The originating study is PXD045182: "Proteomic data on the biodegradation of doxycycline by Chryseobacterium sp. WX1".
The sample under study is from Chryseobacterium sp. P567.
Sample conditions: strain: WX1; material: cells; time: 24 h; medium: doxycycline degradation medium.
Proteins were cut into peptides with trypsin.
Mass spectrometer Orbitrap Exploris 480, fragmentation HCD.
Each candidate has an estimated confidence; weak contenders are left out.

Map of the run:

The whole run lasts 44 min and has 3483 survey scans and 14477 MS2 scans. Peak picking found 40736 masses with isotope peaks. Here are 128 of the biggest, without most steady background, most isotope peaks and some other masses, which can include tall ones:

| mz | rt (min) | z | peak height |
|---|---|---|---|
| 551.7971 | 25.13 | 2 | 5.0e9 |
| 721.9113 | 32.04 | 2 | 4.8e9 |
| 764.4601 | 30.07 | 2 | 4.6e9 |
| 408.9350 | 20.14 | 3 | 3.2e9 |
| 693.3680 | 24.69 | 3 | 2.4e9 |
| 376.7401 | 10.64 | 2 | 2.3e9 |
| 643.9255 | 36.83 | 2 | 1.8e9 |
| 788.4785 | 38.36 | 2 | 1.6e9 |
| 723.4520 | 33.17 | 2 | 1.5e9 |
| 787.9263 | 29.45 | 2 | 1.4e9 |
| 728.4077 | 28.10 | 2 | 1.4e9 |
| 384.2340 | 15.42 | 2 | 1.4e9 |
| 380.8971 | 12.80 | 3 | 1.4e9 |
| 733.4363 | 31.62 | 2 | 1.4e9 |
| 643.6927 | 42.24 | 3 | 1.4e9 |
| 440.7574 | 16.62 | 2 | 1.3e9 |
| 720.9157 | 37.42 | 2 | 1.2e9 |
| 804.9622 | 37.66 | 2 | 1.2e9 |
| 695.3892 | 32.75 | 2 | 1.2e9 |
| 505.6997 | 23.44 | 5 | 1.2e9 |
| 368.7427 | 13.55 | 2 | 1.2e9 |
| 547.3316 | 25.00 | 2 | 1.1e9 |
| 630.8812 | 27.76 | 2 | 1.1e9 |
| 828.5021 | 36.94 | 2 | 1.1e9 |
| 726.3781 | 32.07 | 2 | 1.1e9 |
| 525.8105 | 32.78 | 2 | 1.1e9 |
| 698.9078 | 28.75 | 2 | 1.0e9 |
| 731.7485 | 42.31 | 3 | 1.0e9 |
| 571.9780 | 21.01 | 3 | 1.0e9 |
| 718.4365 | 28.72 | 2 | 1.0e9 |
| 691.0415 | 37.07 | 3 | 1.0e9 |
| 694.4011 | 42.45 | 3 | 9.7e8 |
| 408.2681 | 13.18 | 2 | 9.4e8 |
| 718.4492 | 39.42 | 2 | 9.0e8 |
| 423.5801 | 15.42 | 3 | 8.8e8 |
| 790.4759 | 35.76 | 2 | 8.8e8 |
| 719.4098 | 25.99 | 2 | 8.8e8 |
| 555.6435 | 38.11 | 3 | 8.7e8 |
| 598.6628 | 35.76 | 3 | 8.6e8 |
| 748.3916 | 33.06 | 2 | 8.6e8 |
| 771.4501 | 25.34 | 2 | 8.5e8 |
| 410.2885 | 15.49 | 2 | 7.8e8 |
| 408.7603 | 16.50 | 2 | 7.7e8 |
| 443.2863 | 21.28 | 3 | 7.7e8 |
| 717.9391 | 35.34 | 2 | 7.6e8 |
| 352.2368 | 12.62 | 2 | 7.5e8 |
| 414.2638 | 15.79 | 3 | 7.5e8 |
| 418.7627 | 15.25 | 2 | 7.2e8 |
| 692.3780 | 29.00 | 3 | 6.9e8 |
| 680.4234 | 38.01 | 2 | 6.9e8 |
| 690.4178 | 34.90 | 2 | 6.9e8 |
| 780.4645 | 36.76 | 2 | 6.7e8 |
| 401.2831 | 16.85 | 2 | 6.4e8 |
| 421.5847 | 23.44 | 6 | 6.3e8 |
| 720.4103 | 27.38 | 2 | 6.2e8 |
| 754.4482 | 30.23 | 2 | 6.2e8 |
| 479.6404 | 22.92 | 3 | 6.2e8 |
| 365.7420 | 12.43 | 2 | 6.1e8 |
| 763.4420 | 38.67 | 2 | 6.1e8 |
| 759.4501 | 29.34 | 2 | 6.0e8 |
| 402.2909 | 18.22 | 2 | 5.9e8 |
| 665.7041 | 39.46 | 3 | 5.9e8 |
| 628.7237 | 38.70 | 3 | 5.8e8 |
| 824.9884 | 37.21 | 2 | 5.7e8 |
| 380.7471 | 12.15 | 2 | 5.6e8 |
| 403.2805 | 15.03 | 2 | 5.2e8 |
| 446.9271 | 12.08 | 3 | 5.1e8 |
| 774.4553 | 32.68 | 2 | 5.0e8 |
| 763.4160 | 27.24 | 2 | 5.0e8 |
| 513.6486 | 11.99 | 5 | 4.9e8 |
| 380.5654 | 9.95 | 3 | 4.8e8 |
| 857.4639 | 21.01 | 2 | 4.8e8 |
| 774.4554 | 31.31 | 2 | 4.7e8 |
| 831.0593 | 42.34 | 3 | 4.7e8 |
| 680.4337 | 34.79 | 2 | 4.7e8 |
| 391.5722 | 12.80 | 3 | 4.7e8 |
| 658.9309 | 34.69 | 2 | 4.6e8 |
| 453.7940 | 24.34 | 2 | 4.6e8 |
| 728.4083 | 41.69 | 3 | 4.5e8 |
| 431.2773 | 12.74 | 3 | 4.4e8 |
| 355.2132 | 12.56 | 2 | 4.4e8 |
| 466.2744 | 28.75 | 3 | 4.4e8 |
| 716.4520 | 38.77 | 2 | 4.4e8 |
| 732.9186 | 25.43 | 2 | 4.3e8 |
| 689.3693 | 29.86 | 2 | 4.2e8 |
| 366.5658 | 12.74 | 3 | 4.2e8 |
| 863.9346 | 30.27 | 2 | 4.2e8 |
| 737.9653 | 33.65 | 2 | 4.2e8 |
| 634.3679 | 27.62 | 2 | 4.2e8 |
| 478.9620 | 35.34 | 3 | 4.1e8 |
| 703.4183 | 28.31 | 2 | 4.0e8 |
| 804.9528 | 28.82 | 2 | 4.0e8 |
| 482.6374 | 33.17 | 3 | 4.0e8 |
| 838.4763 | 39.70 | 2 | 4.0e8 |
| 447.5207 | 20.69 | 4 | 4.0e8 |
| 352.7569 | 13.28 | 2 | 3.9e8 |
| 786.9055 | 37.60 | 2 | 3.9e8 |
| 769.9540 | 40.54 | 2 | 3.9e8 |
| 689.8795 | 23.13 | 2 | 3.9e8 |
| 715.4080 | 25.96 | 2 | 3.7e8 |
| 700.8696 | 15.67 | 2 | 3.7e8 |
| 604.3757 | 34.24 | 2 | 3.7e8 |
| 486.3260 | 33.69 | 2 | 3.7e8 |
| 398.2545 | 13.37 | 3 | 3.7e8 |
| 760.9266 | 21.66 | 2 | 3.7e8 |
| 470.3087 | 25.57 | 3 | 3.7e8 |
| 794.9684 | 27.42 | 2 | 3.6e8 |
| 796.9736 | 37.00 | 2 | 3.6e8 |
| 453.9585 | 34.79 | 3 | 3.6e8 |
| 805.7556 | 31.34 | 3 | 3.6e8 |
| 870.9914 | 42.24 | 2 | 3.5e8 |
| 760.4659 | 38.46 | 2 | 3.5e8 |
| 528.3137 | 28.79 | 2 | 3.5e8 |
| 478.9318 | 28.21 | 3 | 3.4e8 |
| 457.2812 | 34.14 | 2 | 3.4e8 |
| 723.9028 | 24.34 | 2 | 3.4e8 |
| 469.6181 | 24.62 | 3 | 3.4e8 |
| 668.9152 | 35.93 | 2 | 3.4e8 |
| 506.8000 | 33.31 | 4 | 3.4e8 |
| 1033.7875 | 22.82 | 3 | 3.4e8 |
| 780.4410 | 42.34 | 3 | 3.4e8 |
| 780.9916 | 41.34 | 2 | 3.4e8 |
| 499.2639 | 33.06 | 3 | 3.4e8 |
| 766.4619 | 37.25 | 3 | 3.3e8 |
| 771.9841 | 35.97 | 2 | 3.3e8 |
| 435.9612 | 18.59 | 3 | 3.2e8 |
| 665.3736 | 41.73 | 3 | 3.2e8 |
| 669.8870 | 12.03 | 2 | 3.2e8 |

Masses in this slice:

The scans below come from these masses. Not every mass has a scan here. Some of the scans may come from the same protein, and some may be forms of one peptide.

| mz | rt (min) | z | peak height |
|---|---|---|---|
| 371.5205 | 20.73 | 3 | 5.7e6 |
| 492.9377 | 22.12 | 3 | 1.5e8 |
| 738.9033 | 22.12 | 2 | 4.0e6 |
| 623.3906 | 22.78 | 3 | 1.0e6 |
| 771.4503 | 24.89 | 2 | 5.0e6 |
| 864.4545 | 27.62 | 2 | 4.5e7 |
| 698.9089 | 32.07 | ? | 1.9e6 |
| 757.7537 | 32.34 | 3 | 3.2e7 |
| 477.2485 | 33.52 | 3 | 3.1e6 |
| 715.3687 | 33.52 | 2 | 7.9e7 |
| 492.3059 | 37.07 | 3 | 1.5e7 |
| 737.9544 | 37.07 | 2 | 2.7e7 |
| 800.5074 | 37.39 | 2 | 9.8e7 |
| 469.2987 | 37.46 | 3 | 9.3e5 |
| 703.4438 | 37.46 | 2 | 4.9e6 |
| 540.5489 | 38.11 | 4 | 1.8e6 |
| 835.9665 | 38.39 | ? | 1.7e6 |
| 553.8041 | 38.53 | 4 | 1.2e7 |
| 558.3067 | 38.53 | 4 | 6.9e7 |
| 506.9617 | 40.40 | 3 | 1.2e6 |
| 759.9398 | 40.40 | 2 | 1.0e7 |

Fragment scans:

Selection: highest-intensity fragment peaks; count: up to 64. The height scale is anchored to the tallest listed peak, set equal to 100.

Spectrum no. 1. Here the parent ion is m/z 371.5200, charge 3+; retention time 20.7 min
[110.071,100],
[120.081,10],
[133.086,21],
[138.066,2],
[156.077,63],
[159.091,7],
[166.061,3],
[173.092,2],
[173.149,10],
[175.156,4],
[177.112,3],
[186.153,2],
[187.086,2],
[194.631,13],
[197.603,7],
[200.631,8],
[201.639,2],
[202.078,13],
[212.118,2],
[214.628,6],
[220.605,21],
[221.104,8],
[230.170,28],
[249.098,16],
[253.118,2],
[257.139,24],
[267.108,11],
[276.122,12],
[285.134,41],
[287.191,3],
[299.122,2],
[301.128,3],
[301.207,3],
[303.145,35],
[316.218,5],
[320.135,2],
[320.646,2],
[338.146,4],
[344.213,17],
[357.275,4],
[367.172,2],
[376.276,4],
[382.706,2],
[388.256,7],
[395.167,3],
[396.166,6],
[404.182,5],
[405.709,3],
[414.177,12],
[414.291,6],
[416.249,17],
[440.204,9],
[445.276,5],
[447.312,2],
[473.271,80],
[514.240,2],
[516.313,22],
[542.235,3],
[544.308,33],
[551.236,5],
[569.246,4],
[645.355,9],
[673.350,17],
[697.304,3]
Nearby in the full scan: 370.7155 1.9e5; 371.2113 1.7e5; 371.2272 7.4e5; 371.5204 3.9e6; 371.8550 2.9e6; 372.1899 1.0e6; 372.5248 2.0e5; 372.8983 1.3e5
Identified fragments: y1 156.08, y2 303.15, y3 440.20, y3^2 220.61, y4 569.25, y5^2 320.65, y6 697.30, b1 416.25, b2 473.27, b3 544.31, b4 673.35, b5^2 405.71, y1-H2O 138.07, y2-H2O 285.13, y4-H2O 551.24, y4-H2O^2 276.12, a1 388.26, a2 445.28, a3 516.31, a4 645.36, int EH-H2O 249.10, int EH 267.11, int AEH-H2O 320.14, int AEH 338.15, int GAEH 395.17, int EHF-H2O 396.17, int EHF 414.18, imm(H) 110.07, imm(F) 120.08, imm(W) 159.09, intact tag 230.17
Peptide call: [+229.1629]-WGAEHFH (99%)
Source protein: Superoxide dismutase family protein (EU348_19070, A0A411DS59, Chryseobacterium indologenes)

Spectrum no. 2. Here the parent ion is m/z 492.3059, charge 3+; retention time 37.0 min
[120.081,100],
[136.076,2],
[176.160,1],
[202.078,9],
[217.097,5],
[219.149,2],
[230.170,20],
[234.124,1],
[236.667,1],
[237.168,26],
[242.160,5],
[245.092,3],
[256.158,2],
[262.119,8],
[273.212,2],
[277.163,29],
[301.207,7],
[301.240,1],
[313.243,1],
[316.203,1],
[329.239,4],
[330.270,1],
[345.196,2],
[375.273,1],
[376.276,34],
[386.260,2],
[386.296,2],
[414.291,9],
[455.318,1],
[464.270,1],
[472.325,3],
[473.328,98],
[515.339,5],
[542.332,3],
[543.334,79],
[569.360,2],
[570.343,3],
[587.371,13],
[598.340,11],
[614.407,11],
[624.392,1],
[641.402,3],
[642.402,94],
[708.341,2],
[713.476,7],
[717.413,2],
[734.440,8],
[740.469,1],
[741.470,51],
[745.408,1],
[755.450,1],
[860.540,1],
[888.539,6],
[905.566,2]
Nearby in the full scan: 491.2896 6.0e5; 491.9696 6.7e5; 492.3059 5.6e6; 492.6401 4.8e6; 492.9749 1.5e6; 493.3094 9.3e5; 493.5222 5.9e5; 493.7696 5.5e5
Identified fragments: y1 376.28, y2 473.33, y2^2 237.17, y3 587.37, y4 734.44, b1 301.21, b2 414.29, b3 543.33, b4 642.40, b5 741.47, b6 888.54, y2-H2O 455.32, y3-H2O 569.36, y3-NH3 570.34, y4-NH3 717.41, b4-H2O 624.39, a1 273.21, a2 386.30, a3 515.34, a4 614.41, a5 713.48, a6 860.54, int FN-CO 234.12, int FN 262.12, imm(F) 120.08, intact tag 230.17
Peptide call: [+229.1629]-ALEVVFNPK[+229.1629] (99%)
Source protein: DNA gyrase/topoisomerase IV subunit A (EU348_10420, A0A411DMK3, Chryseobacterium indologenes)

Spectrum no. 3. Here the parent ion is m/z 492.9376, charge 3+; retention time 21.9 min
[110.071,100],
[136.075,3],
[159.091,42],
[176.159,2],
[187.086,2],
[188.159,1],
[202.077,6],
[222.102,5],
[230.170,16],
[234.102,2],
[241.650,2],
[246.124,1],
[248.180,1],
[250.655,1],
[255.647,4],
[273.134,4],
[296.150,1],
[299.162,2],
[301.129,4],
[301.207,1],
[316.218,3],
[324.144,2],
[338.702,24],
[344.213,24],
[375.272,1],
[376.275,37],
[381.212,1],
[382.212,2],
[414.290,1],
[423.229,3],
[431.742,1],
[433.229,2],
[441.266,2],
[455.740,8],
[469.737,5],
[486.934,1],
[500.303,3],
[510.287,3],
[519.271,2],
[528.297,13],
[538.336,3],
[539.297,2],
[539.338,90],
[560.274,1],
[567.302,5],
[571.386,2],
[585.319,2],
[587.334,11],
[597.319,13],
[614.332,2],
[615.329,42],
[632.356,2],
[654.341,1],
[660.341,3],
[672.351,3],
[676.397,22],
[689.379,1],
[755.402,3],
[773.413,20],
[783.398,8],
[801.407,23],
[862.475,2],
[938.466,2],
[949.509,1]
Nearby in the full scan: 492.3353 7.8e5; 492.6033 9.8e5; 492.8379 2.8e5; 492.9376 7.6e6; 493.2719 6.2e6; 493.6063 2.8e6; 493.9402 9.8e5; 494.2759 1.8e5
Identified fragments: y1 376.28, y2 539.34, y3 676.40, y3^2 338.70, y4 862.48, y4^2 431.74, y5 949.51, y7^2 567.30, b1 344.21, b2 441.27, b3 528.30, b4 615.33, b5 801.41, b6 938.47, b6^2 469.74, y4-NH3^2 423.23, b3-H2O 510.29, b4-H2O 597.32, b5-H2O 783.40, a1 316.22, a3 500.30, a4 587.33, a5 773.41, prec-H2O^3 486.93, int HY-CO 273.13, int WH-CO 296.15, int HY 301.13, int WH 324.14, imm(H) 110.07, imm(Y) 136.08, imm(W) 159.09, intact tag 230.17
Peptide call: [+229.1629]-NPSSWHYK[+229.1629] (99%)
Source protein: cytochrome-c oxidase (ccoN, A0A411DP13, Chryseobacterium indologenes)

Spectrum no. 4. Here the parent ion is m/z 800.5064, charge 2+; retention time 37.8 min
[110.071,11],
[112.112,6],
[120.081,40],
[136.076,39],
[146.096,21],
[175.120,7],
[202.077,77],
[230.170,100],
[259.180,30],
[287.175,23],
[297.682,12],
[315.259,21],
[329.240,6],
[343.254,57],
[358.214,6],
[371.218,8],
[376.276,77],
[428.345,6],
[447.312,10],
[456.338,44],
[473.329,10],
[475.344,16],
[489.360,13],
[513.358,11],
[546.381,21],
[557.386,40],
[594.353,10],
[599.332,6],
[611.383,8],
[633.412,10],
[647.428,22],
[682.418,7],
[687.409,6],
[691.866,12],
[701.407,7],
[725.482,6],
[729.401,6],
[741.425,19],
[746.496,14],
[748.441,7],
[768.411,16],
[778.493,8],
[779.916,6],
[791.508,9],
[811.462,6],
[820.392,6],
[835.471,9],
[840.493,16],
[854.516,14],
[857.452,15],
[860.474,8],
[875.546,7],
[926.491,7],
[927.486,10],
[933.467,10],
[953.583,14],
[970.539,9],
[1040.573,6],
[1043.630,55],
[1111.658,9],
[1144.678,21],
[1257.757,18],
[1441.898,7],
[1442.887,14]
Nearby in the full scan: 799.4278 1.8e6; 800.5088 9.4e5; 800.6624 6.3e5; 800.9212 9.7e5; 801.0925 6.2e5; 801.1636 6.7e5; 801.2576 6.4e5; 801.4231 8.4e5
Identified fragments: y1 376.28, y2 489.36, y3 546.38, y4 647.43, y5 746.50, y6 875.55, y8 1043.63, y9 1144.68, y10 1257.76, b1 343.25, b2 456.34, b3 557.39, b5 725.48, b6 854.52, b7 953.58, b9 1111.66, a1 315.26, a2 428.35, prec-H2O^2 791.51, intact tag 230.17
Peptide call: [+229.1629]-LITPAEVTGIK[+229.1629] (99%)
Source protein: Ferredoxin--NADP reductase (EU348_15390, A0A411DQ48, Chryseobacterium indologenes)
Likely interfering peptide: [+229.1629]-HNLFVIEDNAQAIGSDYTFSDGTVK[+229.1629] (4+, m/z 800.66): y2 475.34, b3 594.35, y4 633.41, b4 741.43, y5 748.44, y6 835.47, b5 840.49

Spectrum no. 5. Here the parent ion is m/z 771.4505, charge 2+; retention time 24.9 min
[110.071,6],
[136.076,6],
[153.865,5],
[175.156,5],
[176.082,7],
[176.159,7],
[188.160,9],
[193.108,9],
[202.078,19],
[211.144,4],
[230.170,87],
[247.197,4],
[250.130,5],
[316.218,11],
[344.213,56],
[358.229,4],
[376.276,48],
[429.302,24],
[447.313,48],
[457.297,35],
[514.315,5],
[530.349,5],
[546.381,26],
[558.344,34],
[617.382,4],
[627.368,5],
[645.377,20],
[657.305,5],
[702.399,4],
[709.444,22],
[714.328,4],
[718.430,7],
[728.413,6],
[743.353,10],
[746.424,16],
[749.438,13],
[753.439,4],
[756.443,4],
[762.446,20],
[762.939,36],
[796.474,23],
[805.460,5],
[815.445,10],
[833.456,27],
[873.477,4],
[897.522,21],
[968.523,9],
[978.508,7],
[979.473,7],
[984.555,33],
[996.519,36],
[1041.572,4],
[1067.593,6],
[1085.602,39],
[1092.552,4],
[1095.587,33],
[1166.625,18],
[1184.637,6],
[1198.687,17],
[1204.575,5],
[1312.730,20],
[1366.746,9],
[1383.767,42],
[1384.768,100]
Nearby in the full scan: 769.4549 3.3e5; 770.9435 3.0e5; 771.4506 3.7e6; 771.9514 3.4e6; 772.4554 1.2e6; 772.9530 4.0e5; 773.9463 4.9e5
Identified fragments: y1 376.28, y2 447.31, y3 546.38, y4 709.44, y5 796.47, y6 897.52, y7 984.56, y8 1085.60, y9 1198.69, b1 344.21, b2 457.30, b3 558.34, b4 645.38, b5 746.42, b6 833.46, b7 996.52, b8 1095.59, b9 1166.63, y8-H2O 1067.59, b4-H2O 627.37, b5-H2O 728.41, b6-H2O 815.45, b7-H2O 978.51, a1 316.22, a2 429.30, a3 530.35, a4 617.38, a5 718.43, a6 805.46, a7 968.52, prec-H2O^2 762.45, prec-NH3^2 762.94, imm(Y) 136.08, intact tag 230.17
Peptide call: [+229.1629]-NLTSTSYVAK[+229.1629] (99%)
Source protein: Large ribosomal subunit protein bL35 (rpmI, A0A411DN25, Chryseobacterium indologenes)

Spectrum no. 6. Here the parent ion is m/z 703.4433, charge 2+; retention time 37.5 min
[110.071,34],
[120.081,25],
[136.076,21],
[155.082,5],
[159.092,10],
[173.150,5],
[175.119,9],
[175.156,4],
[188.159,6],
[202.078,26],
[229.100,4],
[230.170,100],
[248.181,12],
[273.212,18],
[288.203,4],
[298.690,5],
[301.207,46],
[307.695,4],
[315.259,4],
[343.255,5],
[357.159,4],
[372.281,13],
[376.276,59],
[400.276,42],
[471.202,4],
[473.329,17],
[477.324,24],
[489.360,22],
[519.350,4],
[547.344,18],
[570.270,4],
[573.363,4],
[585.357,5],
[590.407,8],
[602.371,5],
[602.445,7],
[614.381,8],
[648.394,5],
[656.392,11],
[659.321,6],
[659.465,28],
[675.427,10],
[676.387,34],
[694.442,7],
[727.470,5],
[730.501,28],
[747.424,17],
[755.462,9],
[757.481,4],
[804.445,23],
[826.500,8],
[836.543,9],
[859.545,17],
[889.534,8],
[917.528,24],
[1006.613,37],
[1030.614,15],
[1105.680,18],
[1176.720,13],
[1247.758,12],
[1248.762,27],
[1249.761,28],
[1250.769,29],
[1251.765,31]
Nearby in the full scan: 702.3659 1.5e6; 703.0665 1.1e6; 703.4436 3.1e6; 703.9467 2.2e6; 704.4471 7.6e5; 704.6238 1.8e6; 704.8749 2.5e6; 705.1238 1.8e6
Identified fragments: y1 376.28, y2 489.36, y3 602.45, y4 659.47, y5 730.50, y6 859.55, y7 1006.61, y8 1105.68, b1 301.21, b2 400.28, b3 547.34, b4 676.39, b5 747.42, b6 804.45, b7 917.53, b8 1030.61, a1 273.21, a2 372.28, a3 519.35, a4 648.39, a7 889.53, prec-H2O^2 694.44, imm(F) 120.08, intact tag 230.17
Peptide call: [+229.1629]-AVFEAGLLK[+229.1629] (99%)
Source protein: Ferredoxin--NADP reductase (EU348_15390, A0A411DQ48, Chryseobacterium indologenes)

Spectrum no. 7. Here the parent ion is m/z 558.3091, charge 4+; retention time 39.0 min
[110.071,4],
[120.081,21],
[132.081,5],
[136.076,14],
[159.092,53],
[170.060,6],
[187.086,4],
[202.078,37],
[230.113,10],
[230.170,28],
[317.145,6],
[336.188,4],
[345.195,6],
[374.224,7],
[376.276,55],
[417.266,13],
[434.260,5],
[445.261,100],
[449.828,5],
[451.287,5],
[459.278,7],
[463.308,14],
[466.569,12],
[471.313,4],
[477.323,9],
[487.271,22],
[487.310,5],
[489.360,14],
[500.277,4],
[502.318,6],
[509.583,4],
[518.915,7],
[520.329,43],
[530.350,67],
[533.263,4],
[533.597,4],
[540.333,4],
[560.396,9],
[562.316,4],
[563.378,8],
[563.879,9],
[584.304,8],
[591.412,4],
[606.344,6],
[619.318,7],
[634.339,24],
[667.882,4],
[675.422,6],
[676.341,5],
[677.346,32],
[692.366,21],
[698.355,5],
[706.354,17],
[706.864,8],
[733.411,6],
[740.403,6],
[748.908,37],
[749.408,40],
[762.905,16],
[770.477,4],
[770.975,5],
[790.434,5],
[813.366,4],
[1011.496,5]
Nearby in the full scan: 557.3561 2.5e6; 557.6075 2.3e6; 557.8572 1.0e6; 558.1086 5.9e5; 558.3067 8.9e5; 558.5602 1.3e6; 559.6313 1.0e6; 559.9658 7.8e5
Identified fragments: y1 376.28, y2 463.31, y3 520.33, y10^2 749.41, b3 487.27, b4 634.34, b5 733.41, b7 1011.50, b8^2 584.30, b11^2 762.91, y3-H2O 502.32, y4-NH3^2 345.20, y10-H2O^2 740.40, y11-NH3^2 790.43, a3 459.28, a4 606.34, imm(F) 120.08, imm(Y) 136.08, imm(W) 159.09, intact tag 230.17
Peptide call: [+229.1629]-AGEFVYDRPFLWGSK[+229.1629] (99%)
Source protein: cytochrome-c oxidase (ccoN, A0A411DP13, Chryseobacterium indologenes)

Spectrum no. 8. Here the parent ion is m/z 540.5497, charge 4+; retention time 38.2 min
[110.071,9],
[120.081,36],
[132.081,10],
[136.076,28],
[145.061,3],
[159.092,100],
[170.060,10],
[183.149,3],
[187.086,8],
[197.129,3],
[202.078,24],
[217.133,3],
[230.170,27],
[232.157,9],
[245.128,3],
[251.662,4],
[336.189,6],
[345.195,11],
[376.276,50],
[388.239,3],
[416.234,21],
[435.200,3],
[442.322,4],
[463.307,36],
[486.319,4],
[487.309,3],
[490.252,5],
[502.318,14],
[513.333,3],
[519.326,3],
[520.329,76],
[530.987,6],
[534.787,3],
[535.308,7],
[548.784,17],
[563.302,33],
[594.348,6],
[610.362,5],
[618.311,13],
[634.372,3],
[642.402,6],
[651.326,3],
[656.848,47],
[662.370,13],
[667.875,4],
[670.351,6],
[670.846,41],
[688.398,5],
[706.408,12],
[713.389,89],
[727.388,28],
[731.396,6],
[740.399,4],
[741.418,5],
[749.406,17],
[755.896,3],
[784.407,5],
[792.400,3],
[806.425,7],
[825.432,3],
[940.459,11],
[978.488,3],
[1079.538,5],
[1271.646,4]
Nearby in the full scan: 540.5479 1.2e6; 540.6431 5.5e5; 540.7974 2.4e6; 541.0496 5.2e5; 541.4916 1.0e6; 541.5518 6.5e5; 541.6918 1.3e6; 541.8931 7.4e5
Relative to scan 7, this peptide measures about 71.04 Da lighter. Shared peaks include scan 7's y1, y2, y3 and y10^2. Shifted by that mass, divided by the ion's charge: that scan's b3 to 416.23 (b2 here), b4 to 563.30 (b3 here), b5 to 662.37 (b4 here), b7 to 940.46 (b6 here), b8^2 to 548.78 (b7^2 here).
Identified fragments: y1 376.28, y2 463.31, y2^2 232.16, y3 520.33, y4 706.41, y8^2 610.36, y9^2 667.88, y10^2 749.41, b2 416.23, b3 563.30, b4 662.37, b5 825.43, b6 940.46, b7^2 548.78, b9^2 670.85, b10^2 727.39, y3-H2O 502.32, y3-H2O^2 251.66, y4-H2O 688.40, y4-NH3^2 345.20, y10-H2O^2 740.40, b7-NH3 1079.54, a2 388.24, a3 535.31, a4 634.37, int GS 145.06, int PF-CO 217.13, int PF 245.13, int YDR 435.20, imm(F) 120.08, imm(Y) 136.08, imm(W) 159.09, intact tag 230.17
Peptide call: [+229.1629]-GEFVYDRPFLWGSK[+229.1629] (99%)
Source protein: cytochrome-c oxidase (ccoN, A0A411DP13, Chryseobacterium indologenes)

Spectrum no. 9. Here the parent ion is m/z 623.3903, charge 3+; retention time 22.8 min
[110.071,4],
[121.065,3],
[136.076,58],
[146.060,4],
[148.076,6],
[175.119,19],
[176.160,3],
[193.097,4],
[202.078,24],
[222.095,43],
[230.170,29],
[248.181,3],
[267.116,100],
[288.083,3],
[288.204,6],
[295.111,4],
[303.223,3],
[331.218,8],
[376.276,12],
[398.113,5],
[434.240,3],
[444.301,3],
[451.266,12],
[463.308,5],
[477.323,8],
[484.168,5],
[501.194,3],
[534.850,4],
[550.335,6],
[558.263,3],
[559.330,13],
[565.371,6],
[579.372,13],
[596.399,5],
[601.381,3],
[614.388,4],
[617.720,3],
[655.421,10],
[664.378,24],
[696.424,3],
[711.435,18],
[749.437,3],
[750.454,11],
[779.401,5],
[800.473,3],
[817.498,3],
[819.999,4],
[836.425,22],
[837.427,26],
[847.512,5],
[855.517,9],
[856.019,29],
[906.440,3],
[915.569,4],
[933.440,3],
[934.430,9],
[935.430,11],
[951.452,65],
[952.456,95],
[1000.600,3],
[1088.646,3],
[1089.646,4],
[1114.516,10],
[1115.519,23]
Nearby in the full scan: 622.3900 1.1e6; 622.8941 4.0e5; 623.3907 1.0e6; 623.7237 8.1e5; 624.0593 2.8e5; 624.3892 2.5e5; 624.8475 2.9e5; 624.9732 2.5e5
Identified fragments: y1 376.28, y2 477.32, y3 614.39, y4 711.44, y5^2 534.85, y8^2 655.42, b1 331.22, b2 444.30, b3 559.33, b6 800.47, b7^2 579.37, b9^2 696.42, a1 303.22, prec-NH3^3 617.72, imm(H) 110.07, intact tag 230.17
Peptide call: [+229.1629]-TIDAGLK[+229.1629]PHTK[+229.1629] (90%)
Source protein: DNA gyrase/topoisomerase IV subunit A (EU348_10420, A0A411DMK3, Chryseobacterium indologenes)

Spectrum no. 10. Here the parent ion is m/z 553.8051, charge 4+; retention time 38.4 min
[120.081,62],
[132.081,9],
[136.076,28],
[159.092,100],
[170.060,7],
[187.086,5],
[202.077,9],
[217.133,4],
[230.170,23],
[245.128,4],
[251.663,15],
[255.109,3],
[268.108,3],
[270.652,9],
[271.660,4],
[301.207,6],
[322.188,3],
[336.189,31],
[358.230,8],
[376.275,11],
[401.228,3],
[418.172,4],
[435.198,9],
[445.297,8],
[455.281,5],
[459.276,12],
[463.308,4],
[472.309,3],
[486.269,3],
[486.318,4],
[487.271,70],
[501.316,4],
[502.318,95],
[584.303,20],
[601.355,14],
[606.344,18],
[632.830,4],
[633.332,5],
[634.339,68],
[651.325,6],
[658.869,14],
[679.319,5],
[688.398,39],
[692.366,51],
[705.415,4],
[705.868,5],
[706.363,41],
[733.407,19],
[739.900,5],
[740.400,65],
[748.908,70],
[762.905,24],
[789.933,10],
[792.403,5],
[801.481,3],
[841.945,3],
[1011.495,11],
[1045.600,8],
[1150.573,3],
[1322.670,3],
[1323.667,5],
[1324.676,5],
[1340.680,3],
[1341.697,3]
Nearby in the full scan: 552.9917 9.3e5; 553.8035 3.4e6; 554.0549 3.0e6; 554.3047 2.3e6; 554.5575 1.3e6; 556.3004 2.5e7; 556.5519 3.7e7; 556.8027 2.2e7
Relative to scan 7, the neutral mass is about 18.02 Da lighter. Recurring here: that scan's b3, b4, b5, b7, b8^2, b11^2 and y1. Shifted by that mass, divided by the ion's charge: that scan's y2 to 445.30, y3 to 502.32, y10^2 to 740.40.
Identified fragments: y1 376.28, y2 445.30, y3 502.32, y3^2 251.66, y4 688.40, y5 801.48, y7 1045.60, y8^2 601.36, y9^2 658.87, y10^2 740.40, y11^2 789.93, b1 301.21, b2 358.23, b3 487.27, b4 634.34, b5 733.41, b7 1011.50, b8^2 584.30, b9^2 632.83, b10^2 706.36, b11^2 762.91, y4-NH3^2 336.19, b8-NH3 1150.57, a3 459.28, a4 606.34, a5 705.42, int PF-CO 217.13, int PF 245.13, int RPF 401.23, int YDR 435.20, imm(F) 120.08, imm(Y) 136.08, imm(W) 159.09, intact tag 230.17, b9^2+i 633.33
Peptide call: [+229.1629]-AGEFVYDRPFLWGS[-18.0106]K[+229.1629] (80%); another sequence or form (20%)
Source protein: cytochrome-c oxidase (ccoN, A0A411DP13, Chryseobacterium indologenes), if the peptide is right

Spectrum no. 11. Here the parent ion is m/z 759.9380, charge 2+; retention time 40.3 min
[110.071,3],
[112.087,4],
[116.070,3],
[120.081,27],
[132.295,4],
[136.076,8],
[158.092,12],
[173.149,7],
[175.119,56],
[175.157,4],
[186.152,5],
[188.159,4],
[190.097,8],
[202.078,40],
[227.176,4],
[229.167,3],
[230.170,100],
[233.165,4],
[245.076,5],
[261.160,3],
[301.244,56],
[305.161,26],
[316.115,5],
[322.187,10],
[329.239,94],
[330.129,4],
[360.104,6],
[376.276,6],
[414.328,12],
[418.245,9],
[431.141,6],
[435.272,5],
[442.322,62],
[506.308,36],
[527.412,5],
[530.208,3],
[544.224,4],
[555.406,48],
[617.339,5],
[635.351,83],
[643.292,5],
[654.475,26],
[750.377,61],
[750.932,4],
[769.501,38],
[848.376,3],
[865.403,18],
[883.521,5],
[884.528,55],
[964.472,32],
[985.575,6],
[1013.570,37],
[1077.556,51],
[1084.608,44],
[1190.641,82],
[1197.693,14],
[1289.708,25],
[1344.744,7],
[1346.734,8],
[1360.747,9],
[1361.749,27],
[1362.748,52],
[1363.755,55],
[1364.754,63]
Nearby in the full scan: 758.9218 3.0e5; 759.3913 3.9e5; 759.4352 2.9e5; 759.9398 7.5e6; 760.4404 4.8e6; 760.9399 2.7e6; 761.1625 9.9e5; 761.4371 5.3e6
Identified fragments: y1 175.12, y2 322.19, y3 435.27, y4 506.31, y5 635.35, y6 750.38, y7 865.40, y8 964.47, y9 1077.56, y10 1190.64, b1 329.24, b2 442.32, b3 555.41, b4 654.48, b5 769.50, b6 884.53, b7 1013.57, b8 1084.61, b9 1197.69, y1-NH3 158.09, y2-NH3 305.16, y3-NH3 418.25, y5-H2O 617.34, y7-NH3 848.38, a1 301.24, a2 414.33, a3 527.41, a7 985.58, prec-H2O^2 750.93, int II 227.18, int LF-CO 233.17, int DE 245.08, int LF 261.16, int DEA 316.12, int VDD 330.13, int DDE 360.10, int DDEA 431.14, imm(R-NH3) 112.09, imm(F) 120.08, intact tag 230.17
Peptide call: [+229.1629]-VIIVDDEALFR (99%)
Source protein: Response regulator transcription factor (EU348_02975, A0A411DIT1, Chryseobacterium indologenes)

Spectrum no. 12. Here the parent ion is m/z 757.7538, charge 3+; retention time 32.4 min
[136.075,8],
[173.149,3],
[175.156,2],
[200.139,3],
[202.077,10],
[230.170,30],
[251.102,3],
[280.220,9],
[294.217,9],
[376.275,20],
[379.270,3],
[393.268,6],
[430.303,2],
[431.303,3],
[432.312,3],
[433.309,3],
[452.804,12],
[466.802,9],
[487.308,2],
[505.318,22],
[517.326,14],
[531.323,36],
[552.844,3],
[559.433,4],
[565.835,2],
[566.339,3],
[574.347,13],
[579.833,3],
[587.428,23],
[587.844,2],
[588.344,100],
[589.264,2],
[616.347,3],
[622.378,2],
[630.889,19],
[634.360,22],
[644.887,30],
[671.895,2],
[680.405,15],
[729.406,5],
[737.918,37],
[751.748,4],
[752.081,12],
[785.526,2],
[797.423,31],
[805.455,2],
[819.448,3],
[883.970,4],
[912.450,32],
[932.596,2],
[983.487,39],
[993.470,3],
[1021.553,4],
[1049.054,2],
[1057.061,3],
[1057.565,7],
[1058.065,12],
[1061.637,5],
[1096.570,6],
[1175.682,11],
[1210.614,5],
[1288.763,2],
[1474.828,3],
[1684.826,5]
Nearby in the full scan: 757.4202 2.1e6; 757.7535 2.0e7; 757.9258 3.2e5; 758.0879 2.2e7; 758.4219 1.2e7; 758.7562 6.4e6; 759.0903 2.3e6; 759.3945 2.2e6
Identified fragments: y1 376.28, y2 505.32, y3 634.36, y4 797.42, y5 912.45, y6 983.49, y7 1096.57, y8 1210.61, y12 1684.83, b1 587.43, b1^2 294.22, b3 785.53, b3^2 393.27, b4 932.60, b4^2 466.80, b5 1061.64, b5^2 531.32, b6 1175.68, b6^2 588.34, b7 1288.76, b7^2 644.89, b8^2 680.41, b9 1474.83, b9^2 737.92, b10^2 819.45, b11^2 883.97, y2-H2O 487.31, y3-H2O 616.35, b6-NH3^2 579.83, b8-NH3^2 671.90, b9-NH3^2 729.41, a1 559.43, prec-H2O^3 751.75, prec-NH3^3 752.08, int PTFEN 589.26, imm(Y) 136.08, intact tag 230.17
Peptide call: [+229.1629]-K[+229.1629]PTFENIADYEEK[+229.1629] (99%)
Source protein: Ferredoxin--NADP reductase (EU348_15390, A0A411DQ48, Chryseobacterium indologenes)

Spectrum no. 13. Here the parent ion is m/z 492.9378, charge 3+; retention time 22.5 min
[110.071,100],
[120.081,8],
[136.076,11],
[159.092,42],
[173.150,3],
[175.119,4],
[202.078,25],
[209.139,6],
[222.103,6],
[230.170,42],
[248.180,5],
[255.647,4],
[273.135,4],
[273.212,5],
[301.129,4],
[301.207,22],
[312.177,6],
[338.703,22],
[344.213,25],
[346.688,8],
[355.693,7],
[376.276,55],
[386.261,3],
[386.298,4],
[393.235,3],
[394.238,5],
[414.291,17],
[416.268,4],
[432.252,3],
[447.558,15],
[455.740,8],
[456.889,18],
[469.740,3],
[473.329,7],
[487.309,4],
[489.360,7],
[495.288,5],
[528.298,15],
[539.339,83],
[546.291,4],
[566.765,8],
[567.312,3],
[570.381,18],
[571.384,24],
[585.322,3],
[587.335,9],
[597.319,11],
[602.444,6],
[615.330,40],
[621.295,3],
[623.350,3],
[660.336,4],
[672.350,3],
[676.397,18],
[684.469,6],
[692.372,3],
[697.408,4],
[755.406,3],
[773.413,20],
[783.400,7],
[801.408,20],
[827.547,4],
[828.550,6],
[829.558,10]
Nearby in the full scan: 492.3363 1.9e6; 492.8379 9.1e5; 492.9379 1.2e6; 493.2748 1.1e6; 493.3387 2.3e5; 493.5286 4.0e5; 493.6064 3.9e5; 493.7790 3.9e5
Same precursor as scan 3. Shared peaks include scan 3's b3, b4, b5, b6^2, y1, y2, y3 and y3^2.
Identified fragments: y1 376.28, y2 539.34, y3 676.40, y3^2 338.70, b1 344.21, b3 528.30, b4 615.33, b5 801.41, b6^2 469.74, b4-H2O 597.32, b5-H2O 783.40, a4 587.34, a5 773.41, int HY-CO 273.14, int HY 301.13, imm(H) 110.07, imm(Y) 136.08, imm(W) 159.09, intact tag 230.17
Peptide call: [+229.1629]-NPSSWHYK[+229.1629] (99%)
Source protein: cytochrome-c oxidase (ccoN, A0A411DP13, Chryseobacterium indologenes)

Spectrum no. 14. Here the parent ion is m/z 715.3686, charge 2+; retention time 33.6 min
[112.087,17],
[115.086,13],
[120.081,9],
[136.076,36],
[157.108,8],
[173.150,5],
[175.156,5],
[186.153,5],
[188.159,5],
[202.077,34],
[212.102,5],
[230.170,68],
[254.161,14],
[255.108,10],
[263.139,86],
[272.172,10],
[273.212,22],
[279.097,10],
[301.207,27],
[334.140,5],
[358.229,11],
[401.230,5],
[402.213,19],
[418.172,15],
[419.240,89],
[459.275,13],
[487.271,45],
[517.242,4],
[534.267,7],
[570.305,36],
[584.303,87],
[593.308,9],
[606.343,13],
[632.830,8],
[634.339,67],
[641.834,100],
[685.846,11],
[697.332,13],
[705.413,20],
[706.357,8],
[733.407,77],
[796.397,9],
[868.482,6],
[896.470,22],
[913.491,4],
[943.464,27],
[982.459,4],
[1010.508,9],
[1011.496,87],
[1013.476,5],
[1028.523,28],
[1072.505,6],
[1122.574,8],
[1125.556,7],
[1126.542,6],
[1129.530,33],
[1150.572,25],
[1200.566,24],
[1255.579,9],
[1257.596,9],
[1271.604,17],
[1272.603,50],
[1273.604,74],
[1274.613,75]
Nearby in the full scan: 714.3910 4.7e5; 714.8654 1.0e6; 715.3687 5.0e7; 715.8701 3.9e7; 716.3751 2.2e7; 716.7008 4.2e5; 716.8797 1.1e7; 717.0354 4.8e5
Against scan 7, this peptide measures about 800.48 Da lighter. The peaks in common include that scan's b3, b4, b5, b7 and b8^2.
Identified fragments: y2 263.14, y3 419.24, y4 534.27, y5 697.33, y6 796.40, y7 943.46, y8 1072.51, y9 1129.53, b1 301.21, b2 358.23, b3 487.27, b4 634.34, b5 733.41, b6 896.47, b7 1011.50, b8^2 584.30, b9^2 632.83, y3-H2O 401.23, y3-NH3 402.21, y4-NH3 517.24, b8-NH3 1150.57, a1 273.21, a3 459.28, a4 606.34, a5 705.41, a6 868.48, prec-H2O^2 706.36, int RP 254.16, int YD 279.10, int GEF 334.14, imm(R-NH3) 112.09, imm(F) 120.08, imm(Y) 136.08, intact tag 230.17
Peptide call: [+229.1629]-AGEFVYDRPF (99%)
Source protein: cytochrome-c oxidase (ccoN, A0A411DP13, Chryseobacterium indologenes)

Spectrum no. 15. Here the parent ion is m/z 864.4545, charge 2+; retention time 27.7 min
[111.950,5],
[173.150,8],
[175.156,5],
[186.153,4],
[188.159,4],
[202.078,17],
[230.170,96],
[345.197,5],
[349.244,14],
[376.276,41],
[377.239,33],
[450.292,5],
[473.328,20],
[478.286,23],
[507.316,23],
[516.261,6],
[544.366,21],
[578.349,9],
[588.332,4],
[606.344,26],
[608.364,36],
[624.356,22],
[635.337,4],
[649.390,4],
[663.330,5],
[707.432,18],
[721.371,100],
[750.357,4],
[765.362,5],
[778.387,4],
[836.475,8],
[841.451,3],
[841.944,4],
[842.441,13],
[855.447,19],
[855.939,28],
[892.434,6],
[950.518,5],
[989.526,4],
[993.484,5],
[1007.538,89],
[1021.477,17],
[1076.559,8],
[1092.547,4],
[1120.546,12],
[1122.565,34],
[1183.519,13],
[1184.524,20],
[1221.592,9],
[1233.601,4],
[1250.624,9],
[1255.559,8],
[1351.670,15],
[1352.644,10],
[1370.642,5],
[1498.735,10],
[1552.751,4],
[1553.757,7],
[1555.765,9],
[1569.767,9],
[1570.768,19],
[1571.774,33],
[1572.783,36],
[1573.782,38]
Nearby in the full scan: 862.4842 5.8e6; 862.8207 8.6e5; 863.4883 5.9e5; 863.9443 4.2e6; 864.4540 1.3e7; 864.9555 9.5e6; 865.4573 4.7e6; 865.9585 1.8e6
Identified fragments: y1 376.28, y2 507.32, y3 608.36, y4 707.43, y5 836.48, y6 950.52, y7 1007.54, y8 1122.57, y9 1250.62, y10 1351.67, b1 377.24, b2 478.29, b3 606.34, b4 721.37, b5 778.39, b6 892.43, b7 1021.48, b8 1120.55, b9 1221.59, b10 1352.64, y7-H2O 989.53, y9-NH3 1233.60, b3-H2O 588.33, a1 349.24, a2 450.29, a3 578.35, a7 993.48, a8 1092.55, prec-H2O^2 855.45, prec-NH3^2 855.94, intact tag 230.17
Peptide call: [+229.1629]-FTQN[+0.9840]GNEVTMK[+229.1629] (99%)
Source protein: Superoxide dismutase family protein (EU348_19070, A0A411DS59, Chryseobacterium indologenes)

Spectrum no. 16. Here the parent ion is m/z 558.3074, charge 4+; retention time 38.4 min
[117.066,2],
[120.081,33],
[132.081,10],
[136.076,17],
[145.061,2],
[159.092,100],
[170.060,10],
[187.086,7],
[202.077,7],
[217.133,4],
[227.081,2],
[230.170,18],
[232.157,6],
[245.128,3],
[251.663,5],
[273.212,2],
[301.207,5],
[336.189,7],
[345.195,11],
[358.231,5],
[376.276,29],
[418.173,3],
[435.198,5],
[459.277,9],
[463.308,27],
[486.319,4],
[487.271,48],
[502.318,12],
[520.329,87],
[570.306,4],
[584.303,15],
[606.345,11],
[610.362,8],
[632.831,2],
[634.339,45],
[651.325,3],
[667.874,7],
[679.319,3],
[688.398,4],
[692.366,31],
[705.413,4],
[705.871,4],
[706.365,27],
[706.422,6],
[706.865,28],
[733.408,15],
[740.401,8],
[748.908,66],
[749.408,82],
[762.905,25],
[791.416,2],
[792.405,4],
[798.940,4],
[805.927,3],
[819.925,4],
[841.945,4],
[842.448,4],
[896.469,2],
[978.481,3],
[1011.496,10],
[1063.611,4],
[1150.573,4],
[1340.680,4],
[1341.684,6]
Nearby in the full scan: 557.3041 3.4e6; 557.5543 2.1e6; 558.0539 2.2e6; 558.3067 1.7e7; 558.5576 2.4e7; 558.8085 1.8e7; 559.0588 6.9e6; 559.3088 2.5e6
Same precursor as scan 7. Recurring here: that scan's b5, b7, b8^2, b11^2, y1, y2, y3 and y10^2.
Identified fragments: y1 376.28, y2 463.31, y2^2 232.16, y3 520.33, y7 1063.61, y8^2 610.36, y9^2 667.87, y10^2 749.41, y11^2 798.94, b1 301.21, b2 358.23, b3 487.27, b4 634.34, b5 733.41, b6 896.47, b7 1011.50, b8^2 584.30, b9^2 632.83, b10^2 706.37, b11^2 762.91, y3-H2O 502.32, y3-H2O^2 251.66, y4-H2O 688.40, y4-NH3^2 345.20, y10-H2O^2 740.40, b8-NH3 1150.57, a1 273.21, a3 459.28, a4 606.35, a5 705.41, int GS-CO 117.07, int GS 145.06, int PF-CO 217.13, int PF 245.13, int YDR 435.20, imm(F) 120.08, imm(Y) 136.08, imm(W) 159.09, intact tag 230.17, b10^2+i 706.87
Peptide call: [+229.1629]-AGEFVYDRPFLWGSK[+229.1629] (99%)
Source protein: cytochrome-c oxidase (ccoN, A0A411DP13, Chryseobacterium indologenes)

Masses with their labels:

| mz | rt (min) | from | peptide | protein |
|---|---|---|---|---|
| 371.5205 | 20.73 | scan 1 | [+229.1629]-WGAEHFH | Superoxide dismutase family protein (A0A411DS59) |
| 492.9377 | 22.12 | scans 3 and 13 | [+229.1629]-NPSSWHYK[+229.1629] | ccoN |
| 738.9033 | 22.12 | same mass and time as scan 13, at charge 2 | [+229.1629]-NPSSWHYK[+229.1629] | ccoN |
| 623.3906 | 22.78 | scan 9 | [+229.1629]-TIDAGLK[+229.1629]PHTK[+229.1629] | DNA gyrase/topoisomerase IV subunit A (A0A411DMK3) |
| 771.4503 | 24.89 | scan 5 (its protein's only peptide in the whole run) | [+229.1629]-NLTSTSYVAK[+229.1629] | rpmI (rests on one peptide) |
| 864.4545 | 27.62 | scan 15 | [+229.1629]-FTQN[+0.9840]GNEVTMK[+229.1629] | Superoxide dismutase family protein (A0A411DS59) |
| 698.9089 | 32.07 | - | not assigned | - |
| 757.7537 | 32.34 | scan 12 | [+229.1629]-K[+229.1629]PTFENIADYEEK[+229.1629] | Ferredoxin--NADP reductase (A0A411DQ48) |
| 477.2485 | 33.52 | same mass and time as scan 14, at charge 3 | [+229.1629]-AGEFVYDRPF | ccoN |
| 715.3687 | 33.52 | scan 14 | [+229.1629]-AGEFVYDRPF | ccoN |
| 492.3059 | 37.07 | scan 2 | [+229.1629]-ALEVVFNPK[+229.1629] | DNA gyrase/topoisomerase IV subunit A (A0A411DMK3) |
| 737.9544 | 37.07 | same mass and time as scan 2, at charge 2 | [+229.1629]-ALEVVFNPK[+229.1629] | DNA gyrase/topoisomerase IV subunit A (A0A411DMK3) |
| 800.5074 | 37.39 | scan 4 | [+229.1629]-LITPAEVTGIK[+229.1629] | Ferredoxin--NADP reductase (A0A411DQ48) |
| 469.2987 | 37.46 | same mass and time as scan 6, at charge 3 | [+229.1629]-AVFEAGLLK[+229.1629] | Ferredoxin--NADP reductase (A0A411DQ48) |
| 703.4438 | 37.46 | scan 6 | [+229.1629]-AVFEAGLLK[+229.1629] | Ferredoxin--NADP reductase (A0A411DQ48) |
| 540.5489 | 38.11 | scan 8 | [+229.1629]-GEFVYDRPFLWGSK[+229.1629] | ccoN |
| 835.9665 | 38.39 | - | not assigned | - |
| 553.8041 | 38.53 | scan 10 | [+229.1629]-AGEFVYDRPFLWGS[-18.0106]K[+229.1629] (uncertain) | ccoN, if the peptide is right |
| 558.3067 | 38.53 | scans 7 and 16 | [+229.1629]-AGEFVYDRPFLWGSK[+229.1629] | ccoN |
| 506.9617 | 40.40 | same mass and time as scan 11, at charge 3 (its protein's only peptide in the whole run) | [+229.1629]-VIIVDDEALFR | Response regulator transcription factor (A0A411DIT1) (rests on one peptide) |
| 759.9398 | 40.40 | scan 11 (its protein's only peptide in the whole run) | [+229.1629]-VIIVDDEALFR | Response regulator transcription factor (A0A411DIT1) (rests on one peptide) |

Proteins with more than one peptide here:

- Scans 1 and 15: 2 peptides of Superoxide dismutase family protein (EU348_19070, A0A411DS59, Chryseobacterium indologenes). These scans cover residues 41-51 and 94-100 of its 167 residues.
- Scans 2 and 9: 2 peptides of DNA gyrase/topoisomerase IV subunit A (EU348_10420, A0A411DMK3, Chryseobacterium indologenes). These scans cover residues 127-135 and 383-393 of its 863 residues.
- Scans 3, 7, 8, 13, 14 and 16: 4 peptides of cytochrome-c oxidase (ccoN, A0A411DP13, Chryseobacterium indologenes). These scans cover residues 602-616 and 629-636 of its 753 residues. Scan 10 may belong here too.
- Scans 4, 6 and 12: 3 peptides of Ferredoxin--NADP reductase (EU348_15390, A0A411DQ48, Chryseobacterium indologenes). These scans cover residues 18-26, 125-137 and 207-217 of its 351 residues.